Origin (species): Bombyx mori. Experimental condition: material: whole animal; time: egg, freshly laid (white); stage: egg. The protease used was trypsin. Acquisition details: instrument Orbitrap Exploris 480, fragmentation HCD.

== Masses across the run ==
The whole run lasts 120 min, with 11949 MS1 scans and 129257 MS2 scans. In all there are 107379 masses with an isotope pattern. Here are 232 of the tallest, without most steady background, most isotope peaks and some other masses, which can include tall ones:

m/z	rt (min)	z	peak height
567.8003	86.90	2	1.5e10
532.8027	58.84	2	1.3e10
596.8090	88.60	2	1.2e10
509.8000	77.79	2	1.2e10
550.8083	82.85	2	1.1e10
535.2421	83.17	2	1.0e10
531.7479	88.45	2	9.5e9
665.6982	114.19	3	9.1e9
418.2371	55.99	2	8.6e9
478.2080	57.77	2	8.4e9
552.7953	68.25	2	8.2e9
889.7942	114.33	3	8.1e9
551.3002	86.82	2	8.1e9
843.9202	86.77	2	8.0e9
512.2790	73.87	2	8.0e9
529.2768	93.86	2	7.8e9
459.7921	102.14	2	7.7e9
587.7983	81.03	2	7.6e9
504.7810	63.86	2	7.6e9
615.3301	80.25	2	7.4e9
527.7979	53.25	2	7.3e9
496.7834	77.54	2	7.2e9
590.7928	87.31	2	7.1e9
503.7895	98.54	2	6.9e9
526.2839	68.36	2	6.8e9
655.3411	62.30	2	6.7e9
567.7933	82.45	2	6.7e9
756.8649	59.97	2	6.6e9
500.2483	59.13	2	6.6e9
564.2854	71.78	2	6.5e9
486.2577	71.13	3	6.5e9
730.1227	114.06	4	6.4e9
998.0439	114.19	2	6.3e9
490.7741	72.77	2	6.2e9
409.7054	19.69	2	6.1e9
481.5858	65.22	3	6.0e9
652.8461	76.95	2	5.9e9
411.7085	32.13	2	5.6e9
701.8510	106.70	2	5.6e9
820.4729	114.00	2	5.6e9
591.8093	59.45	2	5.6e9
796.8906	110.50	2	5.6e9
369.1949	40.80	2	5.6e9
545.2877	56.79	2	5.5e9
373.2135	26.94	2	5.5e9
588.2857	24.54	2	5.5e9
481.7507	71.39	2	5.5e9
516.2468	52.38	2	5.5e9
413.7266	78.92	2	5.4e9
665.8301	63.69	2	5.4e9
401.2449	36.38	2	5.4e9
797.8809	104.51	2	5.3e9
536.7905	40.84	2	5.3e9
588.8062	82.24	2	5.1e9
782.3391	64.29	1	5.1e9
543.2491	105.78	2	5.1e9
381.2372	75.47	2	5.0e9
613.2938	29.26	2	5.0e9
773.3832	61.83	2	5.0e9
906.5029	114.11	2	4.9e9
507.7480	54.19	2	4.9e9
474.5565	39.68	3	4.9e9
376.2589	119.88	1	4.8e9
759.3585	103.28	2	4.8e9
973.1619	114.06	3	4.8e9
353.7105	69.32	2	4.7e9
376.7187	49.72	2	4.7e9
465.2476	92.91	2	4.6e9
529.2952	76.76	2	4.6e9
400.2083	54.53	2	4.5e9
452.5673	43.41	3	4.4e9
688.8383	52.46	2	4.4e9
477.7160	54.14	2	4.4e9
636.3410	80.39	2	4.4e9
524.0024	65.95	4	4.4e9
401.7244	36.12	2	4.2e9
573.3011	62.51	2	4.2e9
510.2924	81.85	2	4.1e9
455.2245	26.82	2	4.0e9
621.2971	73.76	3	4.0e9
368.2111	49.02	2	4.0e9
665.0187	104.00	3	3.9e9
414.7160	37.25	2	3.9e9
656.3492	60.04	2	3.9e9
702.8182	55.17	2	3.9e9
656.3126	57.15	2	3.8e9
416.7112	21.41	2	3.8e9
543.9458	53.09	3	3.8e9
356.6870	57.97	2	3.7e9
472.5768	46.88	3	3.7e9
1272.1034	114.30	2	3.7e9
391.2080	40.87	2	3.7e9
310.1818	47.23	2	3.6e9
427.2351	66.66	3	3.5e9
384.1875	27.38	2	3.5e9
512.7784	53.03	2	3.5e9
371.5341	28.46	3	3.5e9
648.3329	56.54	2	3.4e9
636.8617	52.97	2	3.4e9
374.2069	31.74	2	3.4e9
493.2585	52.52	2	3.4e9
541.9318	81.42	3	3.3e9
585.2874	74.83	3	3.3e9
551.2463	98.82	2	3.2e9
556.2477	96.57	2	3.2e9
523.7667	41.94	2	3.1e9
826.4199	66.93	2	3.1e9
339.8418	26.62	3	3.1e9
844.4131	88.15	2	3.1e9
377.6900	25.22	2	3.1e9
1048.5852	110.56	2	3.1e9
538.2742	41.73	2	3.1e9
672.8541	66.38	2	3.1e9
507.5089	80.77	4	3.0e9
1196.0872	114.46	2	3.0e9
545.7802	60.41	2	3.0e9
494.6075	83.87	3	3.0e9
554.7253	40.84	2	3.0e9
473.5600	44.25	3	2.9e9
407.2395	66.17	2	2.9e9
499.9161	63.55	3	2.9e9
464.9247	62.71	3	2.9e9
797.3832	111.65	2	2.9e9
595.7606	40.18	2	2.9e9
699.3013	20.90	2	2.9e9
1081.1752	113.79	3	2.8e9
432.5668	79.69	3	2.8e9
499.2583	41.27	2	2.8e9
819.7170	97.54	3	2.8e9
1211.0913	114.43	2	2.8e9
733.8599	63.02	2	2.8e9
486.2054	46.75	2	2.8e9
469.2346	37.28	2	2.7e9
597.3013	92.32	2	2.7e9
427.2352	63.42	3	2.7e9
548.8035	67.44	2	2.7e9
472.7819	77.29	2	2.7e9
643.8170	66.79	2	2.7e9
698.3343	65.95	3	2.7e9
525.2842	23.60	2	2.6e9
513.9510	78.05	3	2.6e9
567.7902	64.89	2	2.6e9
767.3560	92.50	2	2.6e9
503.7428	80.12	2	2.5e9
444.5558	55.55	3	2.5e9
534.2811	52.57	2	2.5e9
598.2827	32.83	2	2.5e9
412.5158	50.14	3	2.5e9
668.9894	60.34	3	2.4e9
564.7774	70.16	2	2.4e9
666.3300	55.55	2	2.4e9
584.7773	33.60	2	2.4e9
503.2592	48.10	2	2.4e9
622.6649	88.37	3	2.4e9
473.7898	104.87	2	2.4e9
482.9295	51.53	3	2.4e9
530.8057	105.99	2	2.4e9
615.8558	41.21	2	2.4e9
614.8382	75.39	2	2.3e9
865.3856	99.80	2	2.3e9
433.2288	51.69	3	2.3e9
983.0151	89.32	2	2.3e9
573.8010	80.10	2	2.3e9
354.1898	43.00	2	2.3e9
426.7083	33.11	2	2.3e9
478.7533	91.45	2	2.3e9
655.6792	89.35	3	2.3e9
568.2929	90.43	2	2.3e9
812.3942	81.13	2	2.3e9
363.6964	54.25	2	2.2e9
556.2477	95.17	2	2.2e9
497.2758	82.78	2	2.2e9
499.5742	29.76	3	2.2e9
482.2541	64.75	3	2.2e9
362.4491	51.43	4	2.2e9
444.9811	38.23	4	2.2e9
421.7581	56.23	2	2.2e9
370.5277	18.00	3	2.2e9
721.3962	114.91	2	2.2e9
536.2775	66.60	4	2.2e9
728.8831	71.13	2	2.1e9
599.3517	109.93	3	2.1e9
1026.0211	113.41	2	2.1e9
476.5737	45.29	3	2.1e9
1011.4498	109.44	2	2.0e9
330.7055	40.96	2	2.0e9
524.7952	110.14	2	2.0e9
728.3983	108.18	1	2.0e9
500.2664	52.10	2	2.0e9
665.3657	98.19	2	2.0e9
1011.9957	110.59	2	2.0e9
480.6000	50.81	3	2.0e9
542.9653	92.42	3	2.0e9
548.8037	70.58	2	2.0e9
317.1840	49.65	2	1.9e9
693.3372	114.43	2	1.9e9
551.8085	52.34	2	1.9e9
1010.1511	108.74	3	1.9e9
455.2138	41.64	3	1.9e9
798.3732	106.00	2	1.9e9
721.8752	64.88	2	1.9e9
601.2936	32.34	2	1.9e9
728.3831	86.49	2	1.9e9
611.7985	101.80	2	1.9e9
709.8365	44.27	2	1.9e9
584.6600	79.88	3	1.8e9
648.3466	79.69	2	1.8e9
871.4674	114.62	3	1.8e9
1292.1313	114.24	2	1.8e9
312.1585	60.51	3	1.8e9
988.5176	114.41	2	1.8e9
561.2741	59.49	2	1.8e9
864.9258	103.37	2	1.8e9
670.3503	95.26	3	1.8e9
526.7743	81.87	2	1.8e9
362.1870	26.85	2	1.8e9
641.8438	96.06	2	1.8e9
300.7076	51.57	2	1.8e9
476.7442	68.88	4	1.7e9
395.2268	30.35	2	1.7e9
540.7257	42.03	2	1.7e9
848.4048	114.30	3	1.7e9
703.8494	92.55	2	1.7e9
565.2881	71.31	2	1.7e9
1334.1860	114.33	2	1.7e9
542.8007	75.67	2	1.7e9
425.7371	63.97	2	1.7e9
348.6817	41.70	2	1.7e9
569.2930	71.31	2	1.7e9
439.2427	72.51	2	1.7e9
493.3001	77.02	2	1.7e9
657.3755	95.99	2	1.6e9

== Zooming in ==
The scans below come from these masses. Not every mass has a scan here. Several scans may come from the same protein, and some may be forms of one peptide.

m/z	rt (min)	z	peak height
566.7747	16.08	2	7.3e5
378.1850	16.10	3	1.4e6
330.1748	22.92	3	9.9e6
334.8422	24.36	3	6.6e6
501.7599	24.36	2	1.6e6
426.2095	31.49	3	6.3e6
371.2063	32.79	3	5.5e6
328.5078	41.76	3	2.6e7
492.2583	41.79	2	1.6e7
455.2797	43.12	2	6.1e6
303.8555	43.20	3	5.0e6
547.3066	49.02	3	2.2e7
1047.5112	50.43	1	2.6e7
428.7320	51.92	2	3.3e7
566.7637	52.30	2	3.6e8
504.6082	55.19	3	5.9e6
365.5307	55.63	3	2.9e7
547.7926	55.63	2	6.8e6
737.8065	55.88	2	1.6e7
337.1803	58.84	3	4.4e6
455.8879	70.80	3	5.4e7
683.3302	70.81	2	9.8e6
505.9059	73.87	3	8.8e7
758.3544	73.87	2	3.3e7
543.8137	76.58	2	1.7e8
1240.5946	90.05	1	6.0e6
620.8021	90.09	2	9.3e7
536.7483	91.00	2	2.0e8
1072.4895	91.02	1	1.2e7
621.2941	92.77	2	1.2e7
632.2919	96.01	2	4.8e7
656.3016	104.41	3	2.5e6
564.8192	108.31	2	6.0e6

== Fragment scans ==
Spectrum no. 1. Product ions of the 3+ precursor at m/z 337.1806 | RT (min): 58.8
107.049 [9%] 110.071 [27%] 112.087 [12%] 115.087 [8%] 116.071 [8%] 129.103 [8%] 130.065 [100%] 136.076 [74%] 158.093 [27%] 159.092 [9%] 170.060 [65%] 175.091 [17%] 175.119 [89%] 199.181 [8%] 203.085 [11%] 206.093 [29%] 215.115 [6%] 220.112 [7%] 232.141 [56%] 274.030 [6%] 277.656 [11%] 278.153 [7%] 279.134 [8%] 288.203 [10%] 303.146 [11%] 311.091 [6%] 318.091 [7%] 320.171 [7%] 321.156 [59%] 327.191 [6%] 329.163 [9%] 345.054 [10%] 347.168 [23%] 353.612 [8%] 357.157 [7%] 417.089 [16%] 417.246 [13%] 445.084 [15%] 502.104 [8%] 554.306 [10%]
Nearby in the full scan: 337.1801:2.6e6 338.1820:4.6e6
Ions assigned: 175.119 (y1 +R) | 288.203 (y2 +L) | 417.246 (y3 +E) | 554.306 (y4 +H) | 277.656 (y4++) | 327.191 (y5++ +V) | 357.157 (b3 +[+26.0157]-C[+57.0215]GL) | 158.093 (y1-NH3) | 329.163 (a3) | 110.071 (immonium H) | 112.087 (immonium R-NH3)
Best candidate: [+26.0157]-C[+57.0215]GLVHELR
Probability correct: 80%
Next best: another sequence or form 20%
Protein: Lysozyme (P48816), if the peptide is right

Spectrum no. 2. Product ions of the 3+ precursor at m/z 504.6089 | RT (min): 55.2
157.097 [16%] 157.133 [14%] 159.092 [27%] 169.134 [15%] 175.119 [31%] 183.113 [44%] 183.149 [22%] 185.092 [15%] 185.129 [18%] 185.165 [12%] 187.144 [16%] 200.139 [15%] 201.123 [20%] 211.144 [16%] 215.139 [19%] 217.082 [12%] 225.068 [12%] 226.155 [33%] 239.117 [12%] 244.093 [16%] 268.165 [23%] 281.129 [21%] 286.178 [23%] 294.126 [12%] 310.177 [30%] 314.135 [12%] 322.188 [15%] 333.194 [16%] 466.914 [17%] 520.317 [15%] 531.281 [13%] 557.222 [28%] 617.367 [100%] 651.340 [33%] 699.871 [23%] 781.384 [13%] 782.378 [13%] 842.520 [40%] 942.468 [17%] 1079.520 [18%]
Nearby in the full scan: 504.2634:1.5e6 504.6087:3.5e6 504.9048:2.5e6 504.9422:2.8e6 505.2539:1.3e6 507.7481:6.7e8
Ions assigned: 310.177 (y2 +YK) | 520.317 (y4 +PL) | 617.367 (y5 +P) | 842.520 (y7 +PK) | 651.340 (y11++) | 699.871 (y12++ +P) | 466.914 (y12+++) | 211.144 (b2 +LP) | 183.149 (a2) | 314.135 (internal PSE) | 557.222 (internal PSENE)
Best candidate: LPSENEPKPPLYK
Probability correct: 99%
Next best: none
Protein: 60S ribosomal protein L18a (RpL18A, Q5UAS0)

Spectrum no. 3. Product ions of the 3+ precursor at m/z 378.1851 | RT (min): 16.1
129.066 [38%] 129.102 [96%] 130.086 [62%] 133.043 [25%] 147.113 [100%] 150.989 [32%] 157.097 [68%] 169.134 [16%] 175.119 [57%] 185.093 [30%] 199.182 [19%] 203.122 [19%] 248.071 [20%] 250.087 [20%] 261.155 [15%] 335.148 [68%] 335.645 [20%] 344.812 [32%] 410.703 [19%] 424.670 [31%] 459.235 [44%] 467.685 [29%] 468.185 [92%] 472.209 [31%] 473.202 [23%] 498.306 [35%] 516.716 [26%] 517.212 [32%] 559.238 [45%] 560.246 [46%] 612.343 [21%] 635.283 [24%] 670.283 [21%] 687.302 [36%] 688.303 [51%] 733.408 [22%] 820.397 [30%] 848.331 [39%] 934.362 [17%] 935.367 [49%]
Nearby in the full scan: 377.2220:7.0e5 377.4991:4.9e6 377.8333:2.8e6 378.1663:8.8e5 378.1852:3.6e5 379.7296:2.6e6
Ions assigned: 147.113 (y1 +K) | 635.283 (y5) | 820.397 (y7 +GK) | 410.703 (y7++) | 129.066 (b2 +GA) | 129.102 (y1-H2O) | 130.086 (y1-NH3) | 133.043 (immonium C(cam))
Best candidate: GASPGKDC[+57.0215]NVK
Probability correct: 99%
Next best: none
Protein: Lysozyme (P48816)
Probable co-eluting peptide: VPSC[+57.0215]QSHC[+57.0215]R, charge 3, m/z 377.50; its peaks: 175.119 (y1) | 335.148 (y2) | 472.209 (y3) | 559.238 (y4) | 687.302 (y5) | 934.362 (y7)

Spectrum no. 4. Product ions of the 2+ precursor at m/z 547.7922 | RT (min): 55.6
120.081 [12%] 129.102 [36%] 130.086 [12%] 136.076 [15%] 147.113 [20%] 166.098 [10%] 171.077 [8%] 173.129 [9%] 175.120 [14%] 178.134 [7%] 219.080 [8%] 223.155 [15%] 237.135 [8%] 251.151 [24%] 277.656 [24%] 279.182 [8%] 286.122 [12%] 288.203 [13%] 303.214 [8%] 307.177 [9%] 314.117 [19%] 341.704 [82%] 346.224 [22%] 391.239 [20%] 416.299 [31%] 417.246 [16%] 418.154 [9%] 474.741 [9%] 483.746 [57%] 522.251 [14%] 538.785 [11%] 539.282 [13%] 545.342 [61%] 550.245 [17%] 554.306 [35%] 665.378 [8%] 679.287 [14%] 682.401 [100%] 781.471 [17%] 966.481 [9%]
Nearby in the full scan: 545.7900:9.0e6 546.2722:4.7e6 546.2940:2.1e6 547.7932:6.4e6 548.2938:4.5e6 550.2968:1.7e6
Ions assigned: 147.113 (y1 +K) | 303.214 (y2 +R) | 416.299 (y3 +L) | 545.342 (y4 +E) | 682.401 (y5 +H) | 341.704 (y5++) | 781.471 (y6 +V) | 391.239 (y6++) | 314.117 (b3 +C[+39.9949]GL) | 550.245 (b5 +VH) | 679.287 (b6 +E) | 474.741 (b8++ +LR) | 129.102 (y1-H2O) | 130.086 (y1-NH3) | 665.378 (y5-NH3) | 286.122 (a3) | 522.251 (a5) | 538.785 (p-H2O++) | 539.282 (p-NH3++) | 237.135 (internal VH)
Best candidate: C[+39.9949]GLVHELRK
Probability correct: 70%
Next best: another sequence or form 30%
Protein: Lysozyme (P48816), if the peptide is right

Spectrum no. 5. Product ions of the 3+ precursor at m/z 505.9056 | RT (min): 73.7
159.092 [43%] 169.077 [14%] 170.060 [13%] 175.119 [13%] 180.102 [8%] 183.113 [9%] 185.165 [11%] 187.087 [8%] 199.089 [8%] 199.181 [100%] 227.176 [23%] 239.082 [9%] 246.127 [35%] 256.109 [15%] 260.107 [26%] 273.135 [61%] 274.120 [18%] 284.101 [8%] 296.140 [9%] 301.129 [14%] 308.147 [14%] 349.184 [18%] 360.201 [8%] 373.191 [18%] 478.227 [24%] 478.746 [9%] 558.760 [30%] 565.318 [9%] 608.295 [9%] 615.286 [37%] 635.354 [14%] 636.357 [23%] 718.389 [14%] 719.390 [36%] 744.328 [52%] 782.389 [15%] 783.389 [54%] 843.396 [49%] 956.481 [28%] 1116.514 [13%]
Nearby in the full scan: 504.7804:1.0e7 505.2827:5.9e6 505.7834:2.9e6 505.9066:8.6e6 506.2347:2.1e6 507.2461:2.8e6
Ions assigned: 175.119 (y1 +R) | 349.184 (y3 +SS) | 478.227 (y4 +E) | 615.286 (y5 +H) | 308.147 (y5++) | 744.328 (y6 +E) | 843.396 (y7 +V) | 956.481 (y8 +L) | 478.746 (y8++) | 1116.514 (y9 +C[+57.0215]) | 558.760 (y9++) | 608.295 (y10++ +V) | 301.129 (b2 +NW) | 284.101 (b2-NH3) | 273.135 (a2) | 246.127 (internal C[+57.0215]L-CO) | 260.107 (internal VC[+57.0215]) | 274.120 (internal C[+57.0215]L) | 373.191 (internal VC[+57.0215]L) | 159.092 (immonium W)
Best candidate: NWVC[+57.0215]LVEHESSR
Probability correct: 99%
Next best: none
Protein: Lysozyme (P48816)

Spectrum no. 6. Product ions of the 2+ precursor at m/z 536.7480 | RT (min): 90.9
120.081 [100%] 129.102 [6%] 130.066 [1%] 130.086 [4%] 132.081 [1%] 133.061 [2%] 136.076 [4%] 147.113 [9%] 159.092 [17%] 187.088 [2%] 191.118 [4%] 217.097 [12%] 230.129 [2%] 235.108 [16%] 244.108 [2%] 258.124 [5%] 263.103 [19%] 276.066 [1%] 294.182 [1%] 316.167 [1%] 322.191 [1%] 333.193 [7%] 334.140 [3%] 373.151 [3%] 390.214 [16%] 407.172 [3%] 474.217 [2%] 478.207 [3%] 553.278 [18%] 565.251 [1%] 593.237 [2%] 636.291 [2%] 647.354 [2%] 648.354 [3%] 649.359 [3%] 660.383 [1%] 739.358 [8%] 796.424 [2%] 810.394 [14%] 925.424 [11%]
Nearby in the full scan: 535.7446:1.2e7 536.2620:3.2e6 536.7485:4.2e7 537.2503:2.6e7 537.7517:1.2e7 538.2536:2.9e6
Ions assigned: 147.113 (y1 +K) | 333.193 (y2 +W) | 390.214 (y3 +G) | 553.278 (y4 +Y) | 739.358 (y5 +W) | 810.394 (y6 +A) | 925.424 (y7 +D) | 263.103 (b2 +FD) | 334.140 (b3 +A) | 129.102 (y1-H2O) | 130.086 (y1-NH3) | 316.167 (y2-NH3) | 235.108 (a2) | 230.129 (internal AW-CO) | 244.108 (internal GW) | 258.124 (internal AW) | 373.151 (internal DAW) | 407.172 (internal WYG) | 478.207 (internal AWYG) | 120.081 (immonium F) | 136.076 (immonium Y) | 159.092 (immonium W)
Best candidate: FDAWYGWK
Probability correct: 99%
Next best: none
Protein: Lysozyme (P48816)

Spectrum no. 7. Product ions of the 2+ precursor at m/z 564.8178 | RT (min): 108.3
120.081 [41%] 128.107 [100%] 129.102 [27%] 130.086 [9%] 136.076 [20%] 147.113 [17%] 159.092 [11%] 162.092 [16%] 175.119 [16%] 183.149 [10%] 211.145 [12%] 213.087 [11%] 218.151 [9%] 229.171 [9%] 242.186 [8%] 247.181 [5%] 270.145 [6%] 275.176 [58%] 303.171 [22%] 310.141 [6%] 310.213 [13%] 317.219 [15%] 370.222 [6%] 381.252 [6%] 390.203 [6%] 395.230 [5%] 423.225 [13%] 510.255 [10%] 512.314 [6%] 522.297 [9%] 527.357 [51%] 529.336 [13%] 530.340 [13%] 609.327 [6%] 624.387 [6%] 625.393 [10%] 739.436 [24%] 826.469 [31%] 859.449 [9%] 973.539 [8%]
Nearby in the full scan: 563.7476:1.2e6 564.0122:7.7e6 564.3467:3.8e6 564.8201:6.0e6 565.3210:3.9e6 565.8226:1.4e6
Ions assigned: 147.113 (y1 +K) | 218.151 (y2 +A) | 317.219 (y3 +V) | 527.357 (y5 +PI) | 739.436 (y7 +PD) | 370.222 (y7++) | 826.469 (y8 +S) | 973.539 (y9 +F) | 303.171 (b2 +[+42.0106]-IF) | 390.203 (b3 +S) | 129.102 (y1-H2O) | 130.086 (y1-NH3) | 128.107 (a1) | 275.176 (a2) | 183.149 (internal PI-CO) | 211.145 (internal PI) | 213.087 (internal PD) | 310.141 (internal PDP) | 310.213 (internal PIV) | 381.252 (internal PIVA) | 423.225 (internal PDPI) | 522.297 (internal PDPIV) | 120.081 (immonium F)
Best candidate: [+42.0106]-IFSPDPIVAK
Probability correct: 85%
Next best: another sequence or form 15%
Protein: 60S ribosomal protein L18a (RpL18A, Q5UAS0)

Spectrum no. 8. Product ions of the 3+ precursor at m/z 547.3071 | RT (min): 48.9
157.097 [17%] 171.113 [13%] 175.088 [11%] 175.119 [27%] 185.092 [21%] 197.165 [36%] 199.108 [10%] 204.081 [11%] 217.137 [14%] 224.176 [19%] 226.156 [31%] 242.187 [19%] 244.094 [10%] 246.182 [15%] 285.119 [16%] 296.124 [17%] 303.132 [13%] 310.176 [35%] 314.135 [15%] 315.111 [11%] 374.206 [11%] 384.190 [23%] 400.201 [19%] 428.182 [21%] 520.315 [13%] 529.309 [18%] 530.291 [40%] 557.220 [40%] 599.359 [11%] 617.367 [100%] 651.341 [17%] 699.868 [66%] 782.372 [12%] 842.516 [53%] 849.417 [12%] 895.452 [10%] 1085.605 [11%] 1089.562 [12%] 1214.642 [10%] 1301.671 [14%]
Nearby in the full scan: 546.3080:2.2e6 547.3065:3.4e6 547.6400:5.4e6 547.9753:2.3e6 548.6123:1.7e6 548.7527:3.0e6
Relative to scan 2, the neutral mass is about 128.09 Da heavier. Shared peaks include scan 2's y2, y4, y5, y7, y11++ and y12++.
Ions assigned: 310.176 (y2 +YK) | 520.315 (y4 +PL) | 617.367 (y5 +P) | 842.516 (y7 +PK) | 1085.605 (y9 +NE) | 1214.642 (y10 +E) | 1301.671 (y11 +S) | 651.341 (y11++) | 699.868 (y12++ +P) | 242.187 (b2 +KL) | 895.452 (b8) | 224.176 (b2-H2O) | 157.097 (internal PS-CO) | 185.092 (internal PS) | 226.156 (internal PK) | 244.094 (internal EN) | 296.124 (internal PSE-H2O) | 314.135 (internal PSE) | 374.206 (internal PLY) | 557.220 (internal PSENE)
Best candidate: KLPSENEPKPPLYK
Probability correct: 99%
Next best: none
Protein: 60S ribosomal protein L18a (RpL18A, Q5UAS0)

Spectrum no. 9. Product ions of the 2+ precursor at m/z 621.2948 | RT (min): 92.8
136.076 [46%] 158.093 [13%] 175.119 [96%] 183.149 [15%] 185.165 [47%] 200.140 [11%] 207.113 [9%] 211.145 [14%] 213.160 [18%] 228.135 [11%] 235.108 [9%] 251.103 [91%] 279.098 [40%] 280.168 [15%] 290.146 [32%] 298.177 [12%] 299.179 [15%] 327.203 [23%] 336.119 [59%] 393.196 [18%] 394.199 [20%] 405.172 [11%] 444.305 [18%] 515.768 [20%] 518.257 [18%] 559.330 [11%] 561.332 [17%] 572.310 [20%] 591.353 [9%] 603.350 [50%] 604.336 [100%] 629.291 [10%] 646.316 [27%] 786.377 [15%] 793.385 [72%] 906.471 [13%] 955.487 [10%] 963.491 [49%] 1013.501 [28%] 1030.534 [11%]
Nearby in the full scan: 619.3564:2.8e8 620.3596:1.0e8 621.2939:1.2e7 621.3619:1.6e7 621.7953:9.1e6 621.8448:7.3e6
Ions assigned: 175.119 (y1 +R) | 290.146 (y2 +D) | 405.172 (y3 +N[+0.9840]) | 518.257 (y4 +I) | 646.316 (y5 +Q) | 793.385 (y6 +F) | 906.471 (y7 +L) | 963.491 (y8 +G) | 279.098 (b2 +DY) | 336.119 (b3 +G) | 158.093 (y1-NH3) | 629.291 (y5-NH3) | 251.103 (a2) | 136.076 (immonium Y)
Best candidate: DYGLFQIN[+0.9840]DR
Probability correct: 99%
Next best: none
Protein: Lysozyme (P48816)

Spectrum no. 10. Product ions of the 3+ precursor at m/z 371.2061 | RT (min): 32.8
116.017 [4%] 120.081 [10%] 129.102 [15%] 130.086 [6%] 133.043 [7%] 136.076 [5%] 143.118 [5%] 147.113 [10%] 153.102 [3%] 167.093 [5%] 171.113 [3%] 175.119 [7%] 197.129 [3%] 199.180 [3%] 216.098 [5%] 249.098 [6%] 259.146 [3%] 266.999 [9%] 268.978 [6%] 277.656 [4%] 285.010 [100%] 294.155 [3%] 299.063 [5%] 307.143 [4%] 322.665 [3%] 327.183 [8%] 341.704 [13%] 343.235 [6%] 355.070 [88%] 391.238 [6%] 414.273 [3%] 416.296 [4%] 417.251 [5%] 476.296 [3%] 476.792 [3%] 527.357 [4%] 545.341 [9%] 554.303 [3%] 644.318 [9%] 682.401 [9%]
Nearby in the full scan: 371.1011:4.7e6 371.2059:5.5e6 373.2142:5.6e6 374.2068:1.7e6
Ions assigned: 147.113 (y1 +K) | 416.296 (y3 +LR) | 545.341 (y4 +E) | 682.401 (y5 +H) | 341.704 (y5++) | 391.238 (y6++ +V) | 476.296 (y8++ +GL) | 129.102 (y1-H2O) | 130.086 (y1-NH3) | 133.043 (a1)
Best candidate: C[+57.0215]GLVHELRK
Probability correct: 99%
Next best: none
Protein: Lysozyme (P48816)

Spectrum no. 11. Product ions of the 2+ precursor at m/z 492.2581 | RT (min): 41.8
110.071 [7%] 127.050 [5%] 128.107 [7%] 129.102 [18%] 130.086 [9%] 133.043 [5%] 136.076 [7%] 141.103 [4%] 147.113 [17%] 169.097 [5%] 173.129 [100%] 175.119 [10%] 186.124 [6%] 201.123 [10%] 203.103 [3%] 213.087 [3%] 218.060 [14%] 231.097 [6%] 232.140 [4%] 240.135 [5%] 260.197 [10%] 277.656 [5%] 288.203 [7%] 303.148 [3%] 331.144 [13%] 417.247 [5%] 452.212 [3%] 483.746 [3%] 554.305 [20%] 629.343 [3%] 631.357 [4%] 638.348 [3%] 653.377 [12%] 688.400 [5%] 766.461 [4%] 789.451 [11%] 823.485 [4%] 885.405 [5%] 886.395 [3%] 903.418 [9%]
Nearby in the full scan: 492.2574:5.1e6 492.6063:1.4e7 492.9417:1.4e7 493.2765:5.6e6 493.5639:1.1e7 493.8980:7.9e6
Compared with scan 10, this peptide measures about 128.09 Da lighter. Moved by the same mass, divided by the ion's charge: scan 10's y3 to 288.203 (y2 here), y4 to 417.247 (y3 here), y5 to 554.305 (y4 here), y5++ to 277.656 (y4++ here).
Ions assigned: 175.119 (y1 +R) | 288.203 (y2 +L) | 417.247 (y3 +E) | 554.305 (y4 +H) | 277.656 (y4++) | 653.377 (y5 +V) | 766.461 (y6 +L) | 823.485 (y7 +G) | 218.060 (b2 +C[+57.0215]G) | 331.144 (b3 +L) | 133.043 (a1) | 303.148 (a3) | 483.746 (p-NH3++) | 110.071 (immonium H)
Best candidate: C[+57.0215]GLVHELR
Probability correct: 99%
Next best: none
Protein: Lysozyme (P48816)

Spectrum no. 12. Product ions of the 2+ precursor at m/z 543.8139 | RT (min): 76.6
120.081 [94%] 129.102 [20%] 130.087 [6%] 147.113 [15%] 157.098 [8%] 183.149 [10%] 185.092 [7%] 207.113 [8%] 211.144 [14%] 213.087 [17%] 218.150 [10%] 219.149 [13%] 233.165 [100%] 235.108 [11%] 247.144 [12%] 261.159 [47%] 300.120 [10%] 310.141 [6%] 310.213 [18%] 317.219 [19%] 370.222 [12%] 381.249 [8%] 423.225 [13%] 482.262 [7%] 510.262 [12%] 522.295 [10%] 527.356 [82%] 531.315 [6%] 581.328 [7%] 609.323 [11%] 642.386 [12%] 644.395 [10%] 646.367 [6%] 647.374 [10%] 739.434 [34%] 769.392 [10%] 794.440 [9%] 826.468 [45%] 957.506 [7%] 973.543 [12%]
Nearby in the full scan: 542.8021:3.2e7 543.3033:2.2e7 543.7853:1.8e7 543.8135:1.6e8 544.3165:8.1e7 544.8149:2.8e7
Compared with scan 7, the neutral mass is about 42.01 Da lighter. The peaks in common include scan 7's y1, y2, y3, y5, y7, y7++, y8 and y9. Shifted by that mass: scan 7's b2 to 261.159.
Ions assigned: 147.113 (y1 +K) | 218.150 (y2 +A) | 317.219 (y3 +V) | 527.356 (y5 +PI) | 642.386 (y6 +D) | 739.434 (y7 +P) | 370.222 (y7++) | 826.468 (y8 +S) | 973.543 (y9 +F) | 261.159 (b2 +IF) | 129.102 (y1-H2O) | 130.087 (y1-NH3) | 233.165 (a2) | 157.098 (internal SP-CO) | 183.149 (internal PI-CO) | 185.092 (internal SP) | 207.113 (internal FS-CO) | 211.144 (internal PI) | 213.087 (internal PD) | 235.108 (internal FS) | 300.120 (internal SPD) | 310.141 (internal PDP) | 310.213 (internal PIV) | 381.249 (internal PIVA) | 423.225 (internal PDPI) | 522.295 (internal PDPIV) | 120.081 (immonium F)
Best candidate: IFSPDPIVAK
Probability correct: 99%
Next best: none
Protein: 60S ribosomal protein L18a (RpL18A, Q5UAS0)

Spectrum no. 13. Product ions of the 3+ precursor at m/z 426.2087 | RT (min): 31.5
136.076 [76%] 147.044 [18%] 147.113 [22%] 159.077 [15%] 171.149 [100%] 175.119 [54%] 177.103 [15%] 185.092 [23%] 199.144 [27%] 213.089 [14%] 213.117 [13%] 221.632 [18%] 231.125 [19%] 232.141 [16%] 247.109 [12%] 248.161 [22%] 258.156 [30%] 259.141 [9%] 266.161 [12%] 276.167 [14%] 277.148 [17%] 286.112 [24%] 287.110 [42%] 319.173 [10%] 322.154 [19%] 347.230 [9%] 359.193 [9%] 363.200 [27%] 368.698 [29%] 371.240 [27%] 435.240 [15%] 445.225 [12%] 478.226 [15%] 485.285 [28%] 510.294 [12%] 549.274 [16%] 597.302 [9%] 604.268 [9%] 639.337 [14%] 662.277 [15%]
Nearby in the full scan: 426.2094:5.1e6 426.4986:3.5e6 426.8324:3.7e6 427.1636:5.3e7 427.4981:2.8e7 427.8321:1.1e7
Ions assigned: 175.119 (y1 +R) | 322.154 (y2 +M[+15.9949]) | 435.240 (y3 +L) | 549.274 (y4 +N) | 266.161 (b2 +KH) | 478.226 (b8++) | 258.156 (y2-CH4SO) | 371.240 (y3-CH4SO) | 485.285 (y4-CH4SO)
Best candidate: KHGFEENLM[+15.9949]R
Probability correct: 90%
Next best: none
Protein: Lysozyme (P48816)

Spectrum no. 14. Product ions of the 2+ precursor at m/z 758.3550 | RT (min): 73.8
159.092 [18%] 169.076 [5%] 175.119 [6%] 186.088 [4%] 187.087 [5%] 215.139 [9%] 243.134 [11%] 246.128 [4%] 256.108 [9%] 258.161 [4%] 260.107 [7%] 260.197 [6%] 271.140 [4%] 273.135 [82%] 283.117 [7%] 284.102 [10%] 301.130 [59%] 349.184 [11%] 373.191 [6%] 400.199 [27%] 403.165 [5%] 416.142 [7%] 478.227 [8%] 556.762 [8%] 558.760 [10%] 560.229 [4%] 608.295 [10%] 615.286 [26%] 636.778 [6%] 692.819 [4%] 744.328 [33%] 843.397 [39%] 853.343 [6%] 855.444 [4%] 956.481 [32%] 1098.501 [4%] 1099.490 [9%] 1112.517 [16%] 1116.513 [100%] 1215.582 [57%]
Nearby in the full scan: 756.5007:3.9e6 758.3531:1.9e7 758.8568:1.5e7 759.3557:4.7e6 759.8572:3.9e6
Same neutral mass as scan 5, in a different charge state and at about the same time. Recurring here: that scan's y4, y5, y6, y7, y8, y9, y9++ and y10++.
Ions assigned: 175.119 (y1 +R) | 349.184 (y3 +SS) | 478.227 (y4 +E) | 615.286 (y5 +H) | 744.328 (y6 +E) | 843.397 (y7 +V) | 956.481 (y8 +L) | 1116.513 (y9 +C[+57.0215]) | 558.760 (y9++) | 1215.582 (y10 +V) | 608.295 (y10++) | 301.130 (b2 +NW) | 400.199 (b3 +V) | 560.229 (b4 +C[+57.0215]) | 1098.501 (y9-H2O) | 1099.490 (y9-NH3) | 692.819 (y11-NH3++) | 283.117 (b2-H2O) | 284.102 (b2-NH3) | 273.135 (a2) | 260.107 (internal VC[+57.0215]) | 373.191 (internal VC[+57.0215]L) | 159.092 (immonium W)
Best candidate: NWVC[+57.0215]LVEHESSR
Probability correct: 99%
Next best: none
Protein: Lysozyme (P48816)

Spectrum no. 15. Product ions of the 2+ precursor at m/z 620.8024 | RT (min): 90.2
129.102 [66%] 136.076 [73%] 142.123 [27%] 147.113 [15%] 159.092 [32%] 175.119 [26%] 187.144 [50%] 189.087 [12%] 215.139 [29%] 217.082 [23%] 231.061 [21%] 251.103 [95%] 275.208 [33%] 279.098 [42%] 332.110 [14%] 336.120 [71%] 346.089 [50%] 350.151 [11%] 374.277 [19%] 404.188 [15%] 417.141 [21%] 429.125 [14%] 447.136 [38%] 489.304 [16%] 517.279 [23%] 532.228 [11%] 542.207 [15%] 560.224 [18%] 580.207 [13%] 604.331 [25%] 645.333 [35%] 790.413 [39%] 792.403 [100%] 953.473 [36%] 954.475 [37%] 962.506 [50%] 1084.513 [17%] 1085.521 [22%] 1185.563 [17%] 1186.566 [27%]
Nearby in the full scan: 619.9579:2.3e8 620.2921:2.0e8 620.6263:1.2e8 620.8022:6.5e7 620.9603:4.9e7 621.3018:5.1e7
Compared with scan 9, this peptide measures about 0.98 Da lighter. Recurring here: that scan's b2, b3 and y1. Moved by the same mass: that scan's y3 to 404.188, y4 to 517.279, y5 to 645.333, y6 to 792.403, y8 to 962.506.
Ions assigned: 175.119 (y1 +R) | 404.188 (y3 +ND) | 517.279 (y4 +I) | 645.333 (y5 +Q) | 792.403 (y6 +F) | 962.506 (y8 +GL) | 279.098 (b2 +DY) | 336.120 (b3 +G) | 251.103 (a2) | 136.076 (immonium Y)
Best candidate: DYGLFQINDR
Probability correct: 99%
Next best: none
Protein: Lysozyme (P48816)

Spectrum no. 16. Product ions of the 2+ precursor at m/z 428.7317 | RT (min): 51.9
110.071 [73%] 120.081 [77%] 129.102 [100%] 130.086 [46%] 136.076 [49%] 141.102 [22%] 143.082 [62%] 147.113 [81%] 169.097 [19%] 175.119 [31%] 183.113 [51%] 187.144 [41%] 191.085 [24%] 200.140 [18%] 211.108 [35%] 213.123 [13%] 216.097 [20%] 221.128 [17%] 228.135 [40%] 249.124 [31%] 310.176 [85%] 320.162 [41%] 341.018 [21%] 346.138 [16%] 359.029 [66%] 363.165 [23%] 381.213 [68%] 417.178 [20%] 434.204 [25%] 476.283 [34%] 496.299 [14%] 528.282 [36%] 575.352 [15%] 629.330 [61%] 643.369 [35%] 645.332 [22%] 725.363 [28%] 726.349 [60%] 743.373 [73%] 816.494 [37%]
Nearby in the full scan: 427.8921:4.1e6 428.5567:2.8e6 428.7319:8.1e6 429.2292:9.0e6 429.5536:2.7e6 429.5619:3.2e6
Ions assigned: 147.113 (y1 +K) | 310.176 (y2 +Y) | 381.213 (y3 +A) | 528.282 (y4 +F) | 629.330 (y5 +T) | 743.373 (y6 +N) | 228.135 (b2 +LN) | 129.102 (y1-H2O) | 130.086 (y1-NH3) | 725.363 (y6-H2O) | 726.349 (y6-NH3) | 211.108 (b2-NH3) | 200.140 (a2) | 216.097 (internal NT) | 221.128 (internal TF-CO) | 249.124 (internal TF) | 320.162 (internal TFA) | 363.165 (internal NTF) | 434.204 (internal NTFA) | 120.081 (immonium F) | 136.076 (immonium Y)
Best candidate: LNTFAYK
Probability correct: 98%
Next best: none
Protein: 60S ribosomal protein L18a (RpL18A, Q5UAS0)

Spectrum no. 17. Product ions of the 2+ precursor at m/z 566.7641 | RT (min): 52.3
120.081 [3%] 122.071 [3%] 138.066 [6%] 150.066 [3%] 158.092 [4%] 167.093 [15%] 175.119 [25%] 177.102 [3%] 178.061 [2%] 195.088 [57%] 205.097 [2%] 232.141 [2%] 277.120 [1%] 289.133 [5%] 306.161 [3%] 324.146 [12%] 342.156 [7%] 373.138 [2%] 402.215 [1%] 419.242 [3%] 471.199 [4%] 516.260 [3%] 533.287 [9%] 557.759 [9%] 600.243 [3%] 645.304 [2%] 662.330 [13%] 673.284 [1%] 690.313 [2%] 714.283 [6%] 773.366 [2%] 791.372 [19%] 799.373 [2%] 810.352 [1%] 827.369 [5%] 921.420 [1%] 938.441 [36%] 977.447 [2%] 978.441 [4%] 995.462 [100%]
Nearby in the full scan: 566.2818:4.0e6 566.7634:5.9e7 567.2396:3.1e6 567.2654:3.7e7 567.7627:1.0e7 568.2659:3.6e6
Ions assigned: 175.119 (y1 +R) | 306.161 (y2 +M) | 419.242 (y3 +L) | 533.287 (y4 +N) | 662.330 (y5 +E) | 791.372 (y6 +E) | 938.441 (y7 +F) | 995.462 (y8 +G) | 195.088 (b2 +HG) | 342.156 (b3 +F) | 471.199 (b4 +E) | 600.243 (b5 +E) | 714.283 (b6 +N) | 827.369 (b7 +L) | 158.092 (y1-NH3) | 289.133 (y2-NH3) | 402.215 (y3-NH3) | 516.260 (y4-NH3) | 645.304 (y5-NH3) | 773.366 (y6-H2O) | 921.420 (y7-NH3) | 977.447 (y8-H2O) | 978.441 (y8-NH3) | 324.146 (b3-H2O) | 167.093 (a2) | 799.373 (a7) | 557.759 (p-H2O++) | 177.102 (internal GF-CO) | 205.097 (internal GF) | 277.120 (internal FE) | 373.138 (internal EEN) | 120.081 (immonium F)
Best candidate: HGFEENLMR
Probability correct: 99%
Next best: none
Protein: Lysozyme (P48816)

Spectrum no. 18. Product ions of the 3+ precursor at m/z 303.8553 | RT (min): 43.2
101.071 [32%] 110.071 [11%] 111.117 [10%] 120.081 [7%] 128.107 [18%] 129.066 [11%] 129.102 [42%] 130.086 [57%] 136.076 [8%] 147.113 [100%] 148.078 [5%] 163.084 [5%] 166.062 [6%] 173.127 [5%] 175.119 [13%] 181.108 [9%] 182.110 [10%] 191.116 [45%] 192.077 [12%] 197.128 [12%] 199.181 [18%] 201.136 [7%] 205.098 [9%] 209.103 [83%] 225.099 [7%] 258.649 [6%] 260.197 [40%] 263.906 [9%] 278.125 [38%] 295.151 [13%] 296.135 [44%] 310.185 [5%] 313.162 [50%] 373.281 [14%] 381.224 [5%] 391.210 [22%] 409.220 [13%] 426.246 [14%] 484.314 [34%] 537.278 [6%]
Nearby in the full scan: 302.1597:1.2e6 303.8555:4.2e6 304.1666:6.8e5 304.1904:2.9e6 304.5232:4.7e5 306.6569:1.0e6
Ions assigned: 147.113 (y1 +K) | 260.197 (y2 +I) | 373.281 (y3 +I) | 209.103 (b2 +AH) | 296.135 (b3 +S) | 409.220 (b4 +I) | 537.278 (b5 +Q) | 129.102 (y1-H2O) | 130.086 (y1-NH3) | 484.314 (y4-NH3) | 278.125 (b3-H2O) | 391.210 (b4-H2O) | 181.108 (a2) | 381.224 (a4) | 225.099 (internal HS) | 101.071 (immonium Q) | 110.071 (immonium H)
Best candidate: AHSIQIIK
Probability correct: 99%
Next best: none
Protein: 60S ribosomal protein L18a (RpL18A, Q5UAS0)

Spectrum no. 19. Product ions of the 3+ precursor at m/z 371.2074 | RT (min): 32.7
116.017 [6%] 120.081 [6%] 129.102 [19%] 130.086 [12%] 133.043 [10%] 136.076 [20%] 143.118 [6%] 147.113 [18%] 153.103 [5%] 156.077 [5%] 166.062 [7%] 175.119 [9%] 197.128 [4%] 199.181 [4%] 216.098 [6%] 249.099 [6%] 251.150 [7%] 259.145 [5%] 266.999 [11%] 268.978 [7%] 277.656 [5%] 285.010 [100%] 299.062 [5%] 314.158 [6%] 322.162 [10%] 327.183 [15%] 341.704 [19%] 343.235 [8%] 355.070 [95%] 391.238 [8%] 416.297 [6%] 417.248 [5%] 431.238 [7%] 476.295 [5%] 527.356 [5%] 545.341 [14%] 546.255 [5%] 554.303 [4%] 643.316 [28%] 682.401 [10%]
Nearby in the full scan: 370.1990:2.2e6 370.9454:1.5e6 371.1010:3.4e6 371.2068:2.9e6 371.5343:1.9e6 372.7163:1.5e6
The same precursor as scan 10 and at about the same time. The peaks in common include scan 10's y1, y3, y4, y5, y5++, y6++ and y8++.
Ions assigned: 147.113 (y1 +K) | 416.297 (y3 +LR) | 545.341 (y4 +E) | 682.401 (y5 +H) | 341.704 (y5++) | 391.238 (y6++ +V) | 476.295 (y8++ +GL) | 129.102 (y1-H2O) | 130.086 (y1-NH3) | 133.043 (a1)
Best candidate: C[+57.0215]GLVHELRK
Probability correct: 99%
Next best: none
Protein: Lysozyme (P48816)

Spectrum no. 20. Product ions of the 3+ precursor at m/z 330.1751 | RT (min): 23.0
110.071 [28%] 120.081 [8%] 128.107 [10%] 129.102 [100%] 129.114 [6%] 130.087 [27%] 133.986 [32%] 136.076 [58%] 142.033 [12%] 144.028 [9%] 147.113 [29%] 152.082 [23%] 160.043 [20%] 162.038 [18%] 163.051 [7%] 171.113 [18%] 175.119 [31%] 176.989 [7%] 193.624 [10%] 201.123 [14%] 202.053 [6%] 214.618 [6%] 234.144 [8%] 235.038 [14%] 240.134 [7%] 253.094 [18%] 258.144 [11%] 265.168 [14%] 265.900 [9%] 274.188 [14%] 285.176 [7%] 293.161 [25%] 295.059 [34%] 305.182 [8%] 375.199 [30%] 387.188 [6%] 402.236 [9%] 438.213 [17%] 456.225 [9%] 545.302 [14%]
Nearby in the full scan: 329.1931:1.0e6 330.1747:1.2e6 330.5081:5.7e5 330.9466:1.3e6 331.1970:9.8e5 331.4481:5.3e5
Ions assigned: 147.113 (y1 +K) | 387.188 (y6++) | 129.102 (y1-H2O) | 130.087 (y1-NH3) | 258.144 (y2-H2O) | 129.114 (immonium R)
Best candidate: KSPDREEK
Probability correct: 25%
Next best: KEKEYYK selected as M+1 20%; another sequence or form 55%
More than one peptide fits the precursor and some of the fragments.

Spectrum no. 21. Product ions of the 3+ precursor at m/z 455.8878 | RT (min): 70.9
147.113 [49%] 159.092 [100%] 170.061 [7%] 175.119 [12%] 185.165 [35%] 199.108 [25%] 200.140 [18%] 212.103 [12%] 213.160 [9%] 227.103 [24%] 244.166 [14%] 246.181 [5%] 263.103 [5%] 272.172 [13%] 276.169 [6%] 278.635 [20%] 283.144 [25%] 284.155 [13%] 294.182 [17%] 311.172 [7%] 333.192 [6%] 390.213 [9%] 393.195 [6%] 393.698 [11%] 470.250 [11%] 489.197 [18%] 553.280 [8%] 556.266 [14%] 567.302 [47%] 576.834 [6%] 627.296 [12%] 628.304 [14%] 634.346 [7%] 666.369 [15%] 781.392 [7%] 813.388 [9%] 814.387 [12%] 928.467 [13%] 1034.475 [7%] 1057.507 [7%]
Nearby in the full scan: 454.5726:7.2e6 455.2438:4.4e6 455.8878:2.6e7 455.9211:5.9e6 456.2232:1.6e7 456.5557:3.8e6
Compared with scan 6, the neutral mass is about 293.16 Da heavier. Shared peaks include scan 6's y1, y2, y3 and y4. Shifted by that mass: scan 6's b2 to 556.266 (b4 here), b3 to 627.296 (b5 here).
Ions assigned: 147.113 (y1 +K) | 333.192 (y2 +W) | 390.213 (y3 +G) | 553.280 (y4 +Y) | 556.266 (b4) | 278.635 (b4++) | 627.296 (b5 +A) | 813.388 (b6 +W) | 159.092 (immonium W)
Best candidate: HRFDAWYGWK
Probability correct: 99%
Next best: none
Protein: Lysozyme (P48816)

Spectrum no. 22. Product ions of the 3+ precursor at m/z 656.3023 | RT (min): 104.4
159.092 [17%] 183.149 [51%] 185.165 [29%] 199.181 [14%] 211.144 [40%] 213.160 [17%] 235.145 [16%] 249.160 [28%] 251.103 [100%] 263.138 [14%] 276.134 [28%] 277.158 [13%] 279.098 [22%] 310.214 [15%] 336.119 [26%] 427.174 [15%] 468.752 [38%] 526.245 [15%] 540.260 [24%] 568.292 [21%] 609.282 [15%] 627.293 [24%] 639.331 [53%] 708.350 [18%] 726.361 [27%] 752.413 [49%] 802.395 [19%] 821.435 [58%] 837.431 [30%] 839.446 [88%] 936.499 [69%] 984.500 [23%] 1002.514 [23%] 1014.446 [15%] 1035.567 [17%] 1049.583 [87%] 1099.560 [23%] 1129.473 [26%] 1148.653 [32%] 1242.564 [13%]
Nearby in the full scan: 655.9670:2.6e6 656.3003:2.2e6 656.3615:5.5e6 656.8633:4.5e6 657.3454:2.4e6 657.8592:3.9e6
Ions assigned: 1014.446 (y7) | 1129.473 (y8 +N[+0.9840]) | 1242.564 (y9 +I) | 279.098 (b2 +DY) | 336.119 (b3 +G) | 251.103 (a2) | 159.092 (immonium W)
Best candidate: DYGLFQIN[+0.9840]DRYWC[+57.0215]SK selected as M+1
Probability correct: 30%
Next best: another sequence or form 70%
Protein: Lysozyme (P48816), if the peptide is right

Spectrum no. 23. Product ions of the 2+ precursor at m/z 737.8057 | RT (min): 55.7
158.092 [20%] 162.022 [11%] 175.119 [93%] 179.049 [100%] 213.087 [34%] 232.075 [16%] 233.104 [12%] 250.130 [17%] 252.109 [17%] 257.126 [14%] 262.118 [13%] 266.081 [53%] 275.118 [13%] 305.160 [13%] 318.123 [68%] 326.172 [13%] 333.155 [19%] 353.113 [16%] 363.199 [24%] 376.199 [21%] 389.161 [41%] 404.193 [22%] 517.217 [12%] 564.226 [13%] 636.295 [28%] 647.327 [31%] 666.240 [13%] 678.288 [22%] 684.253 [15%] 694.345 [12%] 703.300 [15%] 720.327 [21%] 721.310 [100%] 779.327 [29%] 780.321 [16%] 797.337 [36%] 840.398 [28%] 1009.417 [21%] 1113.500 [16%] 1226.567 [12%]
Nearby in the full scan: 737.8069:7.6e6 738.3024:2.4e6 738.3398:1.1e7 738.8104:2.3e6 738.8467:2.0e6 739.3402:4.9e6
Ions assigned: 179.049 (y1 +C[+57.0215]) | 266.081 (y2 +S) | 353.113 (y3 +S) | 252.109 (b2 +NH) | 684.253 (b6) | 797.337 (b7 +L) | 1009.417 (b9 +PD) | 666.240 (b6-H2O) | 779.327 (b7-H2O) | 326.172 (internal LPD)
Best candidate: NHC[+57.0215]QGSLPDISSC[+57.0215]
Probability correct: 99%
Next best: none
Protein: Lysozyme (P48816)

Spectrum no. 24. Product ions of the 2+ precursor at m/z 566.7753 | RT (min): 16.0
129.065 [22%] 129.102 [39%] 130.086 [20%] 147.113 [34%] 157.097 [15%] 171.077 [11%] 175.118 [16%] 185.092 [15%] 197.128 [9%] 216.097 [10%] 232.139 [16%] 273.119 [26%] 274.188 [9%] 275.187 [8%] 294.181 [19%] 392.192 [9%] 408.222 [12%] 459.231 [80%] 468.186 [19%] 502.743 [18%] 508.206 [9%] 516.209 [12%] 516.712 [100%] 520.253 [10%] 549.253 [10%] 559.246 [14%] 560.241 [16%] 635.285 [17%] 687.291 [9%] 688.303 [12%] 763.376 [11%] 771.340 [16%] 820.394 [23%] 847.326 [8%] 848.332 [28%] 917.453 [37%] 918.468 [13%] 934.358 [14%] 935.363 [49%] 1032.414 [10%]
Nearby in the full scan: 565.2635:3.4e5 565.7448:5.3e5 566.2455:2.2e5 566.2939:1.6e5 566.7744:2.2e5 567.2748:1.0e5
The same neutral mass as scan 3, at another charge and at about the same time. Shared peaks include that scan's b2, y1, y5 and y7.
Ions assigned: 147.113 (y1 +K) | 520.253 (y4 +C[+57.0215]NV) | 635.285 (y5 +D) | 763.376 (y6 +K) | 820.394 (y7 +G) | 917.453 (y8 +P) | 459.231 (y8++) | 502.743 (y9++ +S) | 129.065 (b2 +GA) | 216.097 (b3 +S) | 129.102 (y1-H2O) | 130.086 (y1-NH3)
Best candidate: GASPGKDC[+57.0215]NVK
Probability correct: 99%
Next best: none
Protein: Lysozyme (P48816)

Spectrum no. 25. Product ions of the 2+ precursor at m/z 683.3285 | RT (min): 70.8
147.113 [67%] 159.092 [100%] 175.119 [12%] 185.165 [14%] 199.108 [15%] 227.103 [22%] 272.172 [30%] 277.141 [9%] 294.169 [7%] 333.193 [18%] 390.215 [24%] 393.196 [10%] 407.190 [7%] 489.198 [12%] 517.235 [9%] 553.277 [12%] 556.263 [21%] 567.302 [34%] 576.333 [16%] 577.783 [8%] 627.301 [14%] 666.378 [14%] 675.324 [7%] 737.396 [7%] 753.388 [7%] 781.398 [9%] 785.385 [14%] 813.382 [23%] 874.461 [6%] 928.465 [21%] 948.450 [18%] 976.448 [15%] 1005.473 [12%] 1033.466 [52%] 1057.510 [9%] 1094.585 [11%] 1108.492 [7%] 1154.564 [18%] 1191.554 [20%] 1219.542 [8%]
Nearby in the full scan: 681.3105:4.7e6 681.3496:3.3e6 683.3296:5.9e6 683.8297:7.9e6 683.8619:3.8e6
The same neutral mass as scan 21, at another charge and at about the same time. Shared peaks include that scan's b4, b5, b6, y1, y2, y3 and y4.
Ions assigned: 147.113 (y1 +K) | 333.193 (y2 +W) | 390.215 (y3 +G) | 553.277 (y4 +Y) | 294.169 (b2 +HR) | 556.263 (b4 +FD) | 627.301 (b5 +A) | 813.382 (b6 +W) | 407.190 (b6++) | 976.448 (b7 +Y) | 1033.466 (b8 +G) | 517.235 (b8++) | 1219.542 (b9 +W) | 277.141 (b2-NH3) | 785.385 (a6) | 948.450 (a7) | 1005.473 (a8) | 1191.554 (a9) | 159.092 (immonium W)
Best candidate: HRFDAWYGWK
Probability correct: 99%
Next best: none
Protein: Lysozyme (P48816)

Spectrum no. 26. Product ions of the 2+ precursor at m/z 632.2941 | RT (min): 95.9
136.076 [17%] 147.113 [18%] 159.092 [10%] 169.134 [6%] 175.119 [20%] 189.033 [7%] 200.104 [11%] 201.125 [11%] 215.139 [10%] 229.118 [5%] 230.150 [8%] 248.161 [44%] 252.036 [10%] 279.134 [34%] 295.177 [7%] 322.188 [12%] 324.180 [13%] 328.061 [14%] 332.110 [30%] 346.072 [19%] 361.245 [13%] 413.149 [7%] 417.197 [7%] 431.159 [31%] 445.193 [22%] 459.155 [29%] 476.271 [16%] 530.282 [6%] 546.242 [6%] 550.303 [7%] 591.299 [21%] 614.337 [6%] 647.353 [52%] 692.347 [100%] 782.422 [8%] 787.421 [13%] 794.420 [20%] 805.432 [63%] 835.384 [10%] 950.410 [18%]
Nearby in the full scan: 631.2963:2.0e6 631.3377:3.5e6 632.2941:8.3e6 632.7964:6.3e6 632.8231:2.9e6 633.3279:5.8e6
Ions assigned: 147.113 (y1 +K) | 248.161 (y2 +T) | 361.245 (y3 +I) | 476.271 (y4 +D) | 591.299 (y5 +D) | 692.347 (y6 +T) | 805.432 (y7 +L) | 346.072 (b3 +C[+39.9949]SD) | 459.155 (b4 +L) | 230.150 (y2-H2O) | 787.421 (y7-H2O) | 328.061 (b3-H2O) | 431.159 (a4) | 201.125 (internal DL-CO) | 215.139 (internal LT) | 229.118 (internal DL) | 332.110 (internal TDD) | 445.193 (internal LTDD)
Best candidate: C[+39.9949]SDLLTDDITK
Probability correct: 70%
Next best: another sequence or form 30%
Protein: Lysozyme (P48816), if the peptide is right

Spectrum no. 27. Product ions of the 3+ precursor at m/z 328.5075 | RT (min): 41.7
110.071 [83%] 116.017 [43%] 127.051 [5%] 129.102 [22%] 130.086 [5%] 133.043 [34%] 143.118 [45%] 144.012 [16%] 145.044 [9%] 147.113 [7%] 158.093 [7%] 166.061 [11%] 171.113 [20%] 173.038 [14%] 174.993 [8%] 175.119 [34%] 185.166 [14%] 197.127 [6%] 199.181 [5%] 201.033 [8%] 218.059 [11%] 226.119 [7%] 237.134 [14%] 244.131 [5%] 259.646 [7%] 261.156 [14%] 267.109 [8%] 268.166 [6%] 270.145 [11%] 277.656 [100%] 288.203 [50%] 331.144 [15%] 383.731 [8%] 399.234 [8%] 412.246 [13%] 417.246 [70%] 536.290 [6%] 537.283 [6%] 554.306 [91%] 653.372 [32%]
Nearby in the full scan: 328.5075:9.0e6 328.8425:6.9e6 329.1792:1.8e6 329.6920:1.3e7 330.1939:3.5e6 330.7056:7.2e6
The same neutral mass as scan 11, at another charge and at about the same time. Recurring here: scan 11's b2, b3, y1, y2, y3, y4, y4++ and y5.
Ions assigned: 175.119 (y1 +R) | 288.203 (y2 +L) | 417.246 (y3 +E) | 554.306 (y4 +H) | 277.656 (y4++) | 653.372 (y5 +V) | 383.731 (y6++ +L) | 412.246 (y7++ +G) | 218.059 (b2 +C[+57.0215]G) | 331.144 (b3 +L) | 158.093 (y1-NH3) | 399.234 (y3-H2O) | 536.290 (y4-H2O) | 537.283 (y4-NH3) | 133.043 (a1) | 143.118 (internal GL-CO) | 171.113 (internal GL) | 237.134 (internal VH) | 267.109 (internal HE) | 110.071 (immonium H)
Best candidate: C[+57.0215]GLVHELR
Probability correct: 99%
Next best: none
Protein: Lysozyme (P48816)

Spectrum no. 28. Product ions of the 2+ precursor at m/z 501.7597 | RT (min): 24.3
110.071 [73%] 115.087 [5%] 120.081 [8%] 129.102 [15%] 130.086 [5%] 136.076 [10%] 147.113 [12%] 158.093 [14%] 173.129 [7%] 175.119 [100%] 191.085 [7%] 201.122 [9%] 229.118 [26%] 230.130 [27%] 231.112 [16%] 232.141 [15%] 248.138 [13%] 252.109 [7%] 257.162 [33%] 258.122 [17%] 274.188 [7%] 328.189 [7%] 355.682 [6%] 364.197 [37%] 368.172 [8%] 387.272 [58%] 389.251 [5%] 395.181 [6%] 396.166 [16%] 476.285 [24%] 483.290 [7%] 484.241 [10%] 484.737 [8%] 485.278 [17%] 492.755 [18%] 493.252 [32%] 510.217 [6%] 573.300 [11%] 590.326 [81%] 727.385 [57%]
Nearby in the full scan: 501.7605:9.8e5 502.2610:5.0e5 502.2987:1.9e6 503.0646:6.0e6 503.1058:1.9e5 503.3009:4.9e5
Ions assigned: 175.119 (y1 +R) | 389.251 (y3 +TI) | 476.285 (y4 +S) | 590.326 (y5 +N) | 727.385 (y6 +H) | 364.197 (y6++) | 158.093 (y1-NH3) | 230.130 (y4-NH3++) | 573.300 (y5-NH3) | 355.682 (y6-NH3++) | 258.122 (b2-H2O) | 395.181 (b3-H2O) | 396.166 (b3-NH3) | 248.138 (a2) | 492.755 (p-H2O++) | 493.252 (p-NH3++) | 252.109 (internal HN) | 110.071 (immonium H) | 120.081 (immonium F)
Best candidate: QFHNSTIR
Probability correct: 99%
Next best: none
Protein: 60S ribosomal protein L18a (RpL18A, Q5UAS0)

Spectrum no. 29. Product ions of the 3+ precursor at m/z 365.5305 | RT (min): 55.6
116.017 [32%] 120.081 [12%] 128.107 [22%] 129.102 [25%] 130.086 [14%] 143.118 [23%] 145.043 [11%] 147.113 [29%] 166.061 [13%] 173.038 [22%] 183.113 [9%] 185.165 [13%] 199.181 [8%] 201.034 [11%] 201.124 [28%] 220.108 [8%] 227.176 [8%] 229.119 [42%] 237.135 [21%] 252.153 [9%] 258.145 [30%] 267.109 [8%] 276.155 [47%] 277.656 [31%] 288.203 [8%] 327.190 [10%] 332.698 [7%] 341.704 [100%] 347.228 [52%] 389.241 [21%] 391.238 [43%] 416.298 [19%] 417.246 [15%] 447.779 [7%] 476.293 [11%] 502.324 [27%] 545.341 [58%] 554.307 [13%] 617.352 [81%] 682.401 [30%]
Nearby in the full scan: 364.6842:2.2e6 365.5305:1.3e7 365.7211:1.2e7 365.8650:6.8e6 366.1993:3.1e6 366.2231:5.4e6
Relative to scan 10, the neutral mass is about 17.03 Da lighter. The peaks in common include scan 10's y1, y3, y4, y5, y5++, y6++ and y8++.
Ions assigned: 147.113 (y1 +K) | 416.298 (y3 +LR) | 545.341 (y4 +E) | 682.401 (y5 +H) | 341.704 (y5++) | 391.238 (y6++ +V) | 447.779 (y7++ +L) | 476.293 (y8++ +G) | 201.034 (b2 +C[+39.9949]G) | 129.102 (y1-H2O) | 130.086 (y1-NH3) | 332.698 (y5-H2O++) | 116.017 (a1) | 173.038 (a2)
Best candidate: C[+39.9949]GLVHELRK
Probability correct: 90%
Next best: none
Protein: Lysozyme (P48816)

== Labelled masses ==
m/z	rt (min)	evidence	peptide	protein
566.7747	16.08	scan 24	GASPGKDC[+57.0215]NVK	Lysozyme (P48816)
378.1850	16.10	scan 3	GASPGKDC[+57.0215]NVK	Lysozyme (P48816)
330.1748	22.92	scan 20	KSPDREEK (only a guess)	-
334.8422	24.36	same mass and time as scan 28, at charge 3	QFHNSTIR	RpL18A
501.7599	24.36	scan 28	QFHNSTIR	RpL18A
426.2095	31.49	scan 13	KHGFEENLM[+15.9949]R	Lysozyme (P48816)
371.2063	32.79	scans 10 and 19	C[+57.0215]GLVHELRK	Lysozyme (P48816)
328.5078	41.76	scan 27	C[+57.0215]GLVHELR	Lysozyme (P48816)
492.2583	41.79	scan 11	C[+57.0215]GLVHELR	Lysozyme (P48816)
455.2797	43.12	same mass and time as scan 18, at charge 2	AHSIQIIK	RpL18A
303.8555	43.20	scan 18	AHSIQIIK	RpL18A
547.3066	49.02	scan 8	KLPSENEPKPPLYK	RpL18A
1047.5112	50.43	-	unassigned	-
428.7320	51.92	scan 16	LNTFAYK	RpL18A
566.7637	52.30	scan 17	HGFEENLMR	Lysozyme (P48816)
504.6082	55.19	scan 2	LPSENEPKPPLYK	RpL18A
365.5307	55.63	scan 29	C[+39.9949]GLVHELRK	Lysozyme (P48816)
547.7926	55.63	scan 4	C[+39.9949]GLVHELRK (uncertain)	Lysozyme (P48816), if the peptide is right
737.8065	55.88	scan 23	NHC[+57.0215]QGSLPDISSC[+57.0215]	Lysozyme (P48816)
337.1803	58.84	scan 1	[+26.0157]-C[+57.0215]GLVHELR (uncertain)	Lysozyme (P48816), if the peptide is right
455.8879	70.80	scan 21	HRFDAWYGWK	Lysozyme (P48816)
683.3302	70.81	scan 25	HRFDAWYGWK	Lysozyme (P48816)
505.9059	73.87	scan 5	NWVC[+57.0215]LVEHESSR	Lysozyme (P48816)
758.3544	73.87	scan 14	NWVC[+57.0215]LVEHESSR	Lysozyme (P48816)
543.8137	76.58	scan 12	IFSPDPIVAK	RpL18A
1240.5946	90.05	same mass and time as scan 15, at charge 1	DYGLFQINDR	Lysozyme (P48816)
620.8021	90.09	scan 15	DYGLFQINDR	Lysozyme (P48816)
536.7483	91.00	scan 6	FDAWYGWK	Lysozyme (P48816)
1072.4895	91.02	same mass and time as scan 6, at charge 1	FDAWYGWK	Lysozyme (P48816)
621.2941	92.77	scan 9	DYGLFQIN[+0.9840]DR	Lysozyme (P48816)
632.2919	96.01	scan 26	C[+39.9949]SDLLTDDITK (uncertain)	Lysozyme (P48816), if the peptide is right
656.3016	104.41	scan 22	DYGLFQIN[+0.9840]DRYWC[+57.0215]SK selected as M+1 (only a guess)	Lysozyme (P48816), if the peptide is right
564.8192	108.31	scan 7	[+42.0106]-IFSPDPIVAK	RpL18A

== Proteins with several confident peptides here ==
- Scans 2, 7, 8, 12, 16, 18 and 28: 6 peptides of 60S ribosomal protein L18a (RpL18A, Q5UAS0). These scans cover residues 16-29, 32-41, 121-128, 144-151 and 164-170 of its 177 residues.
- Scans 3, 5, 6, 9, 10, 11, 13, 14, 15, 17, 19, 21, 23, 24, 25, 27 and 29: 10 peptides of Lysozyme (P48816). These scans cover residues 24-53, 67-76, 82-92 and 115-137 of its 137 residues. Scans 1, 4, 22 and 26 may belong here too.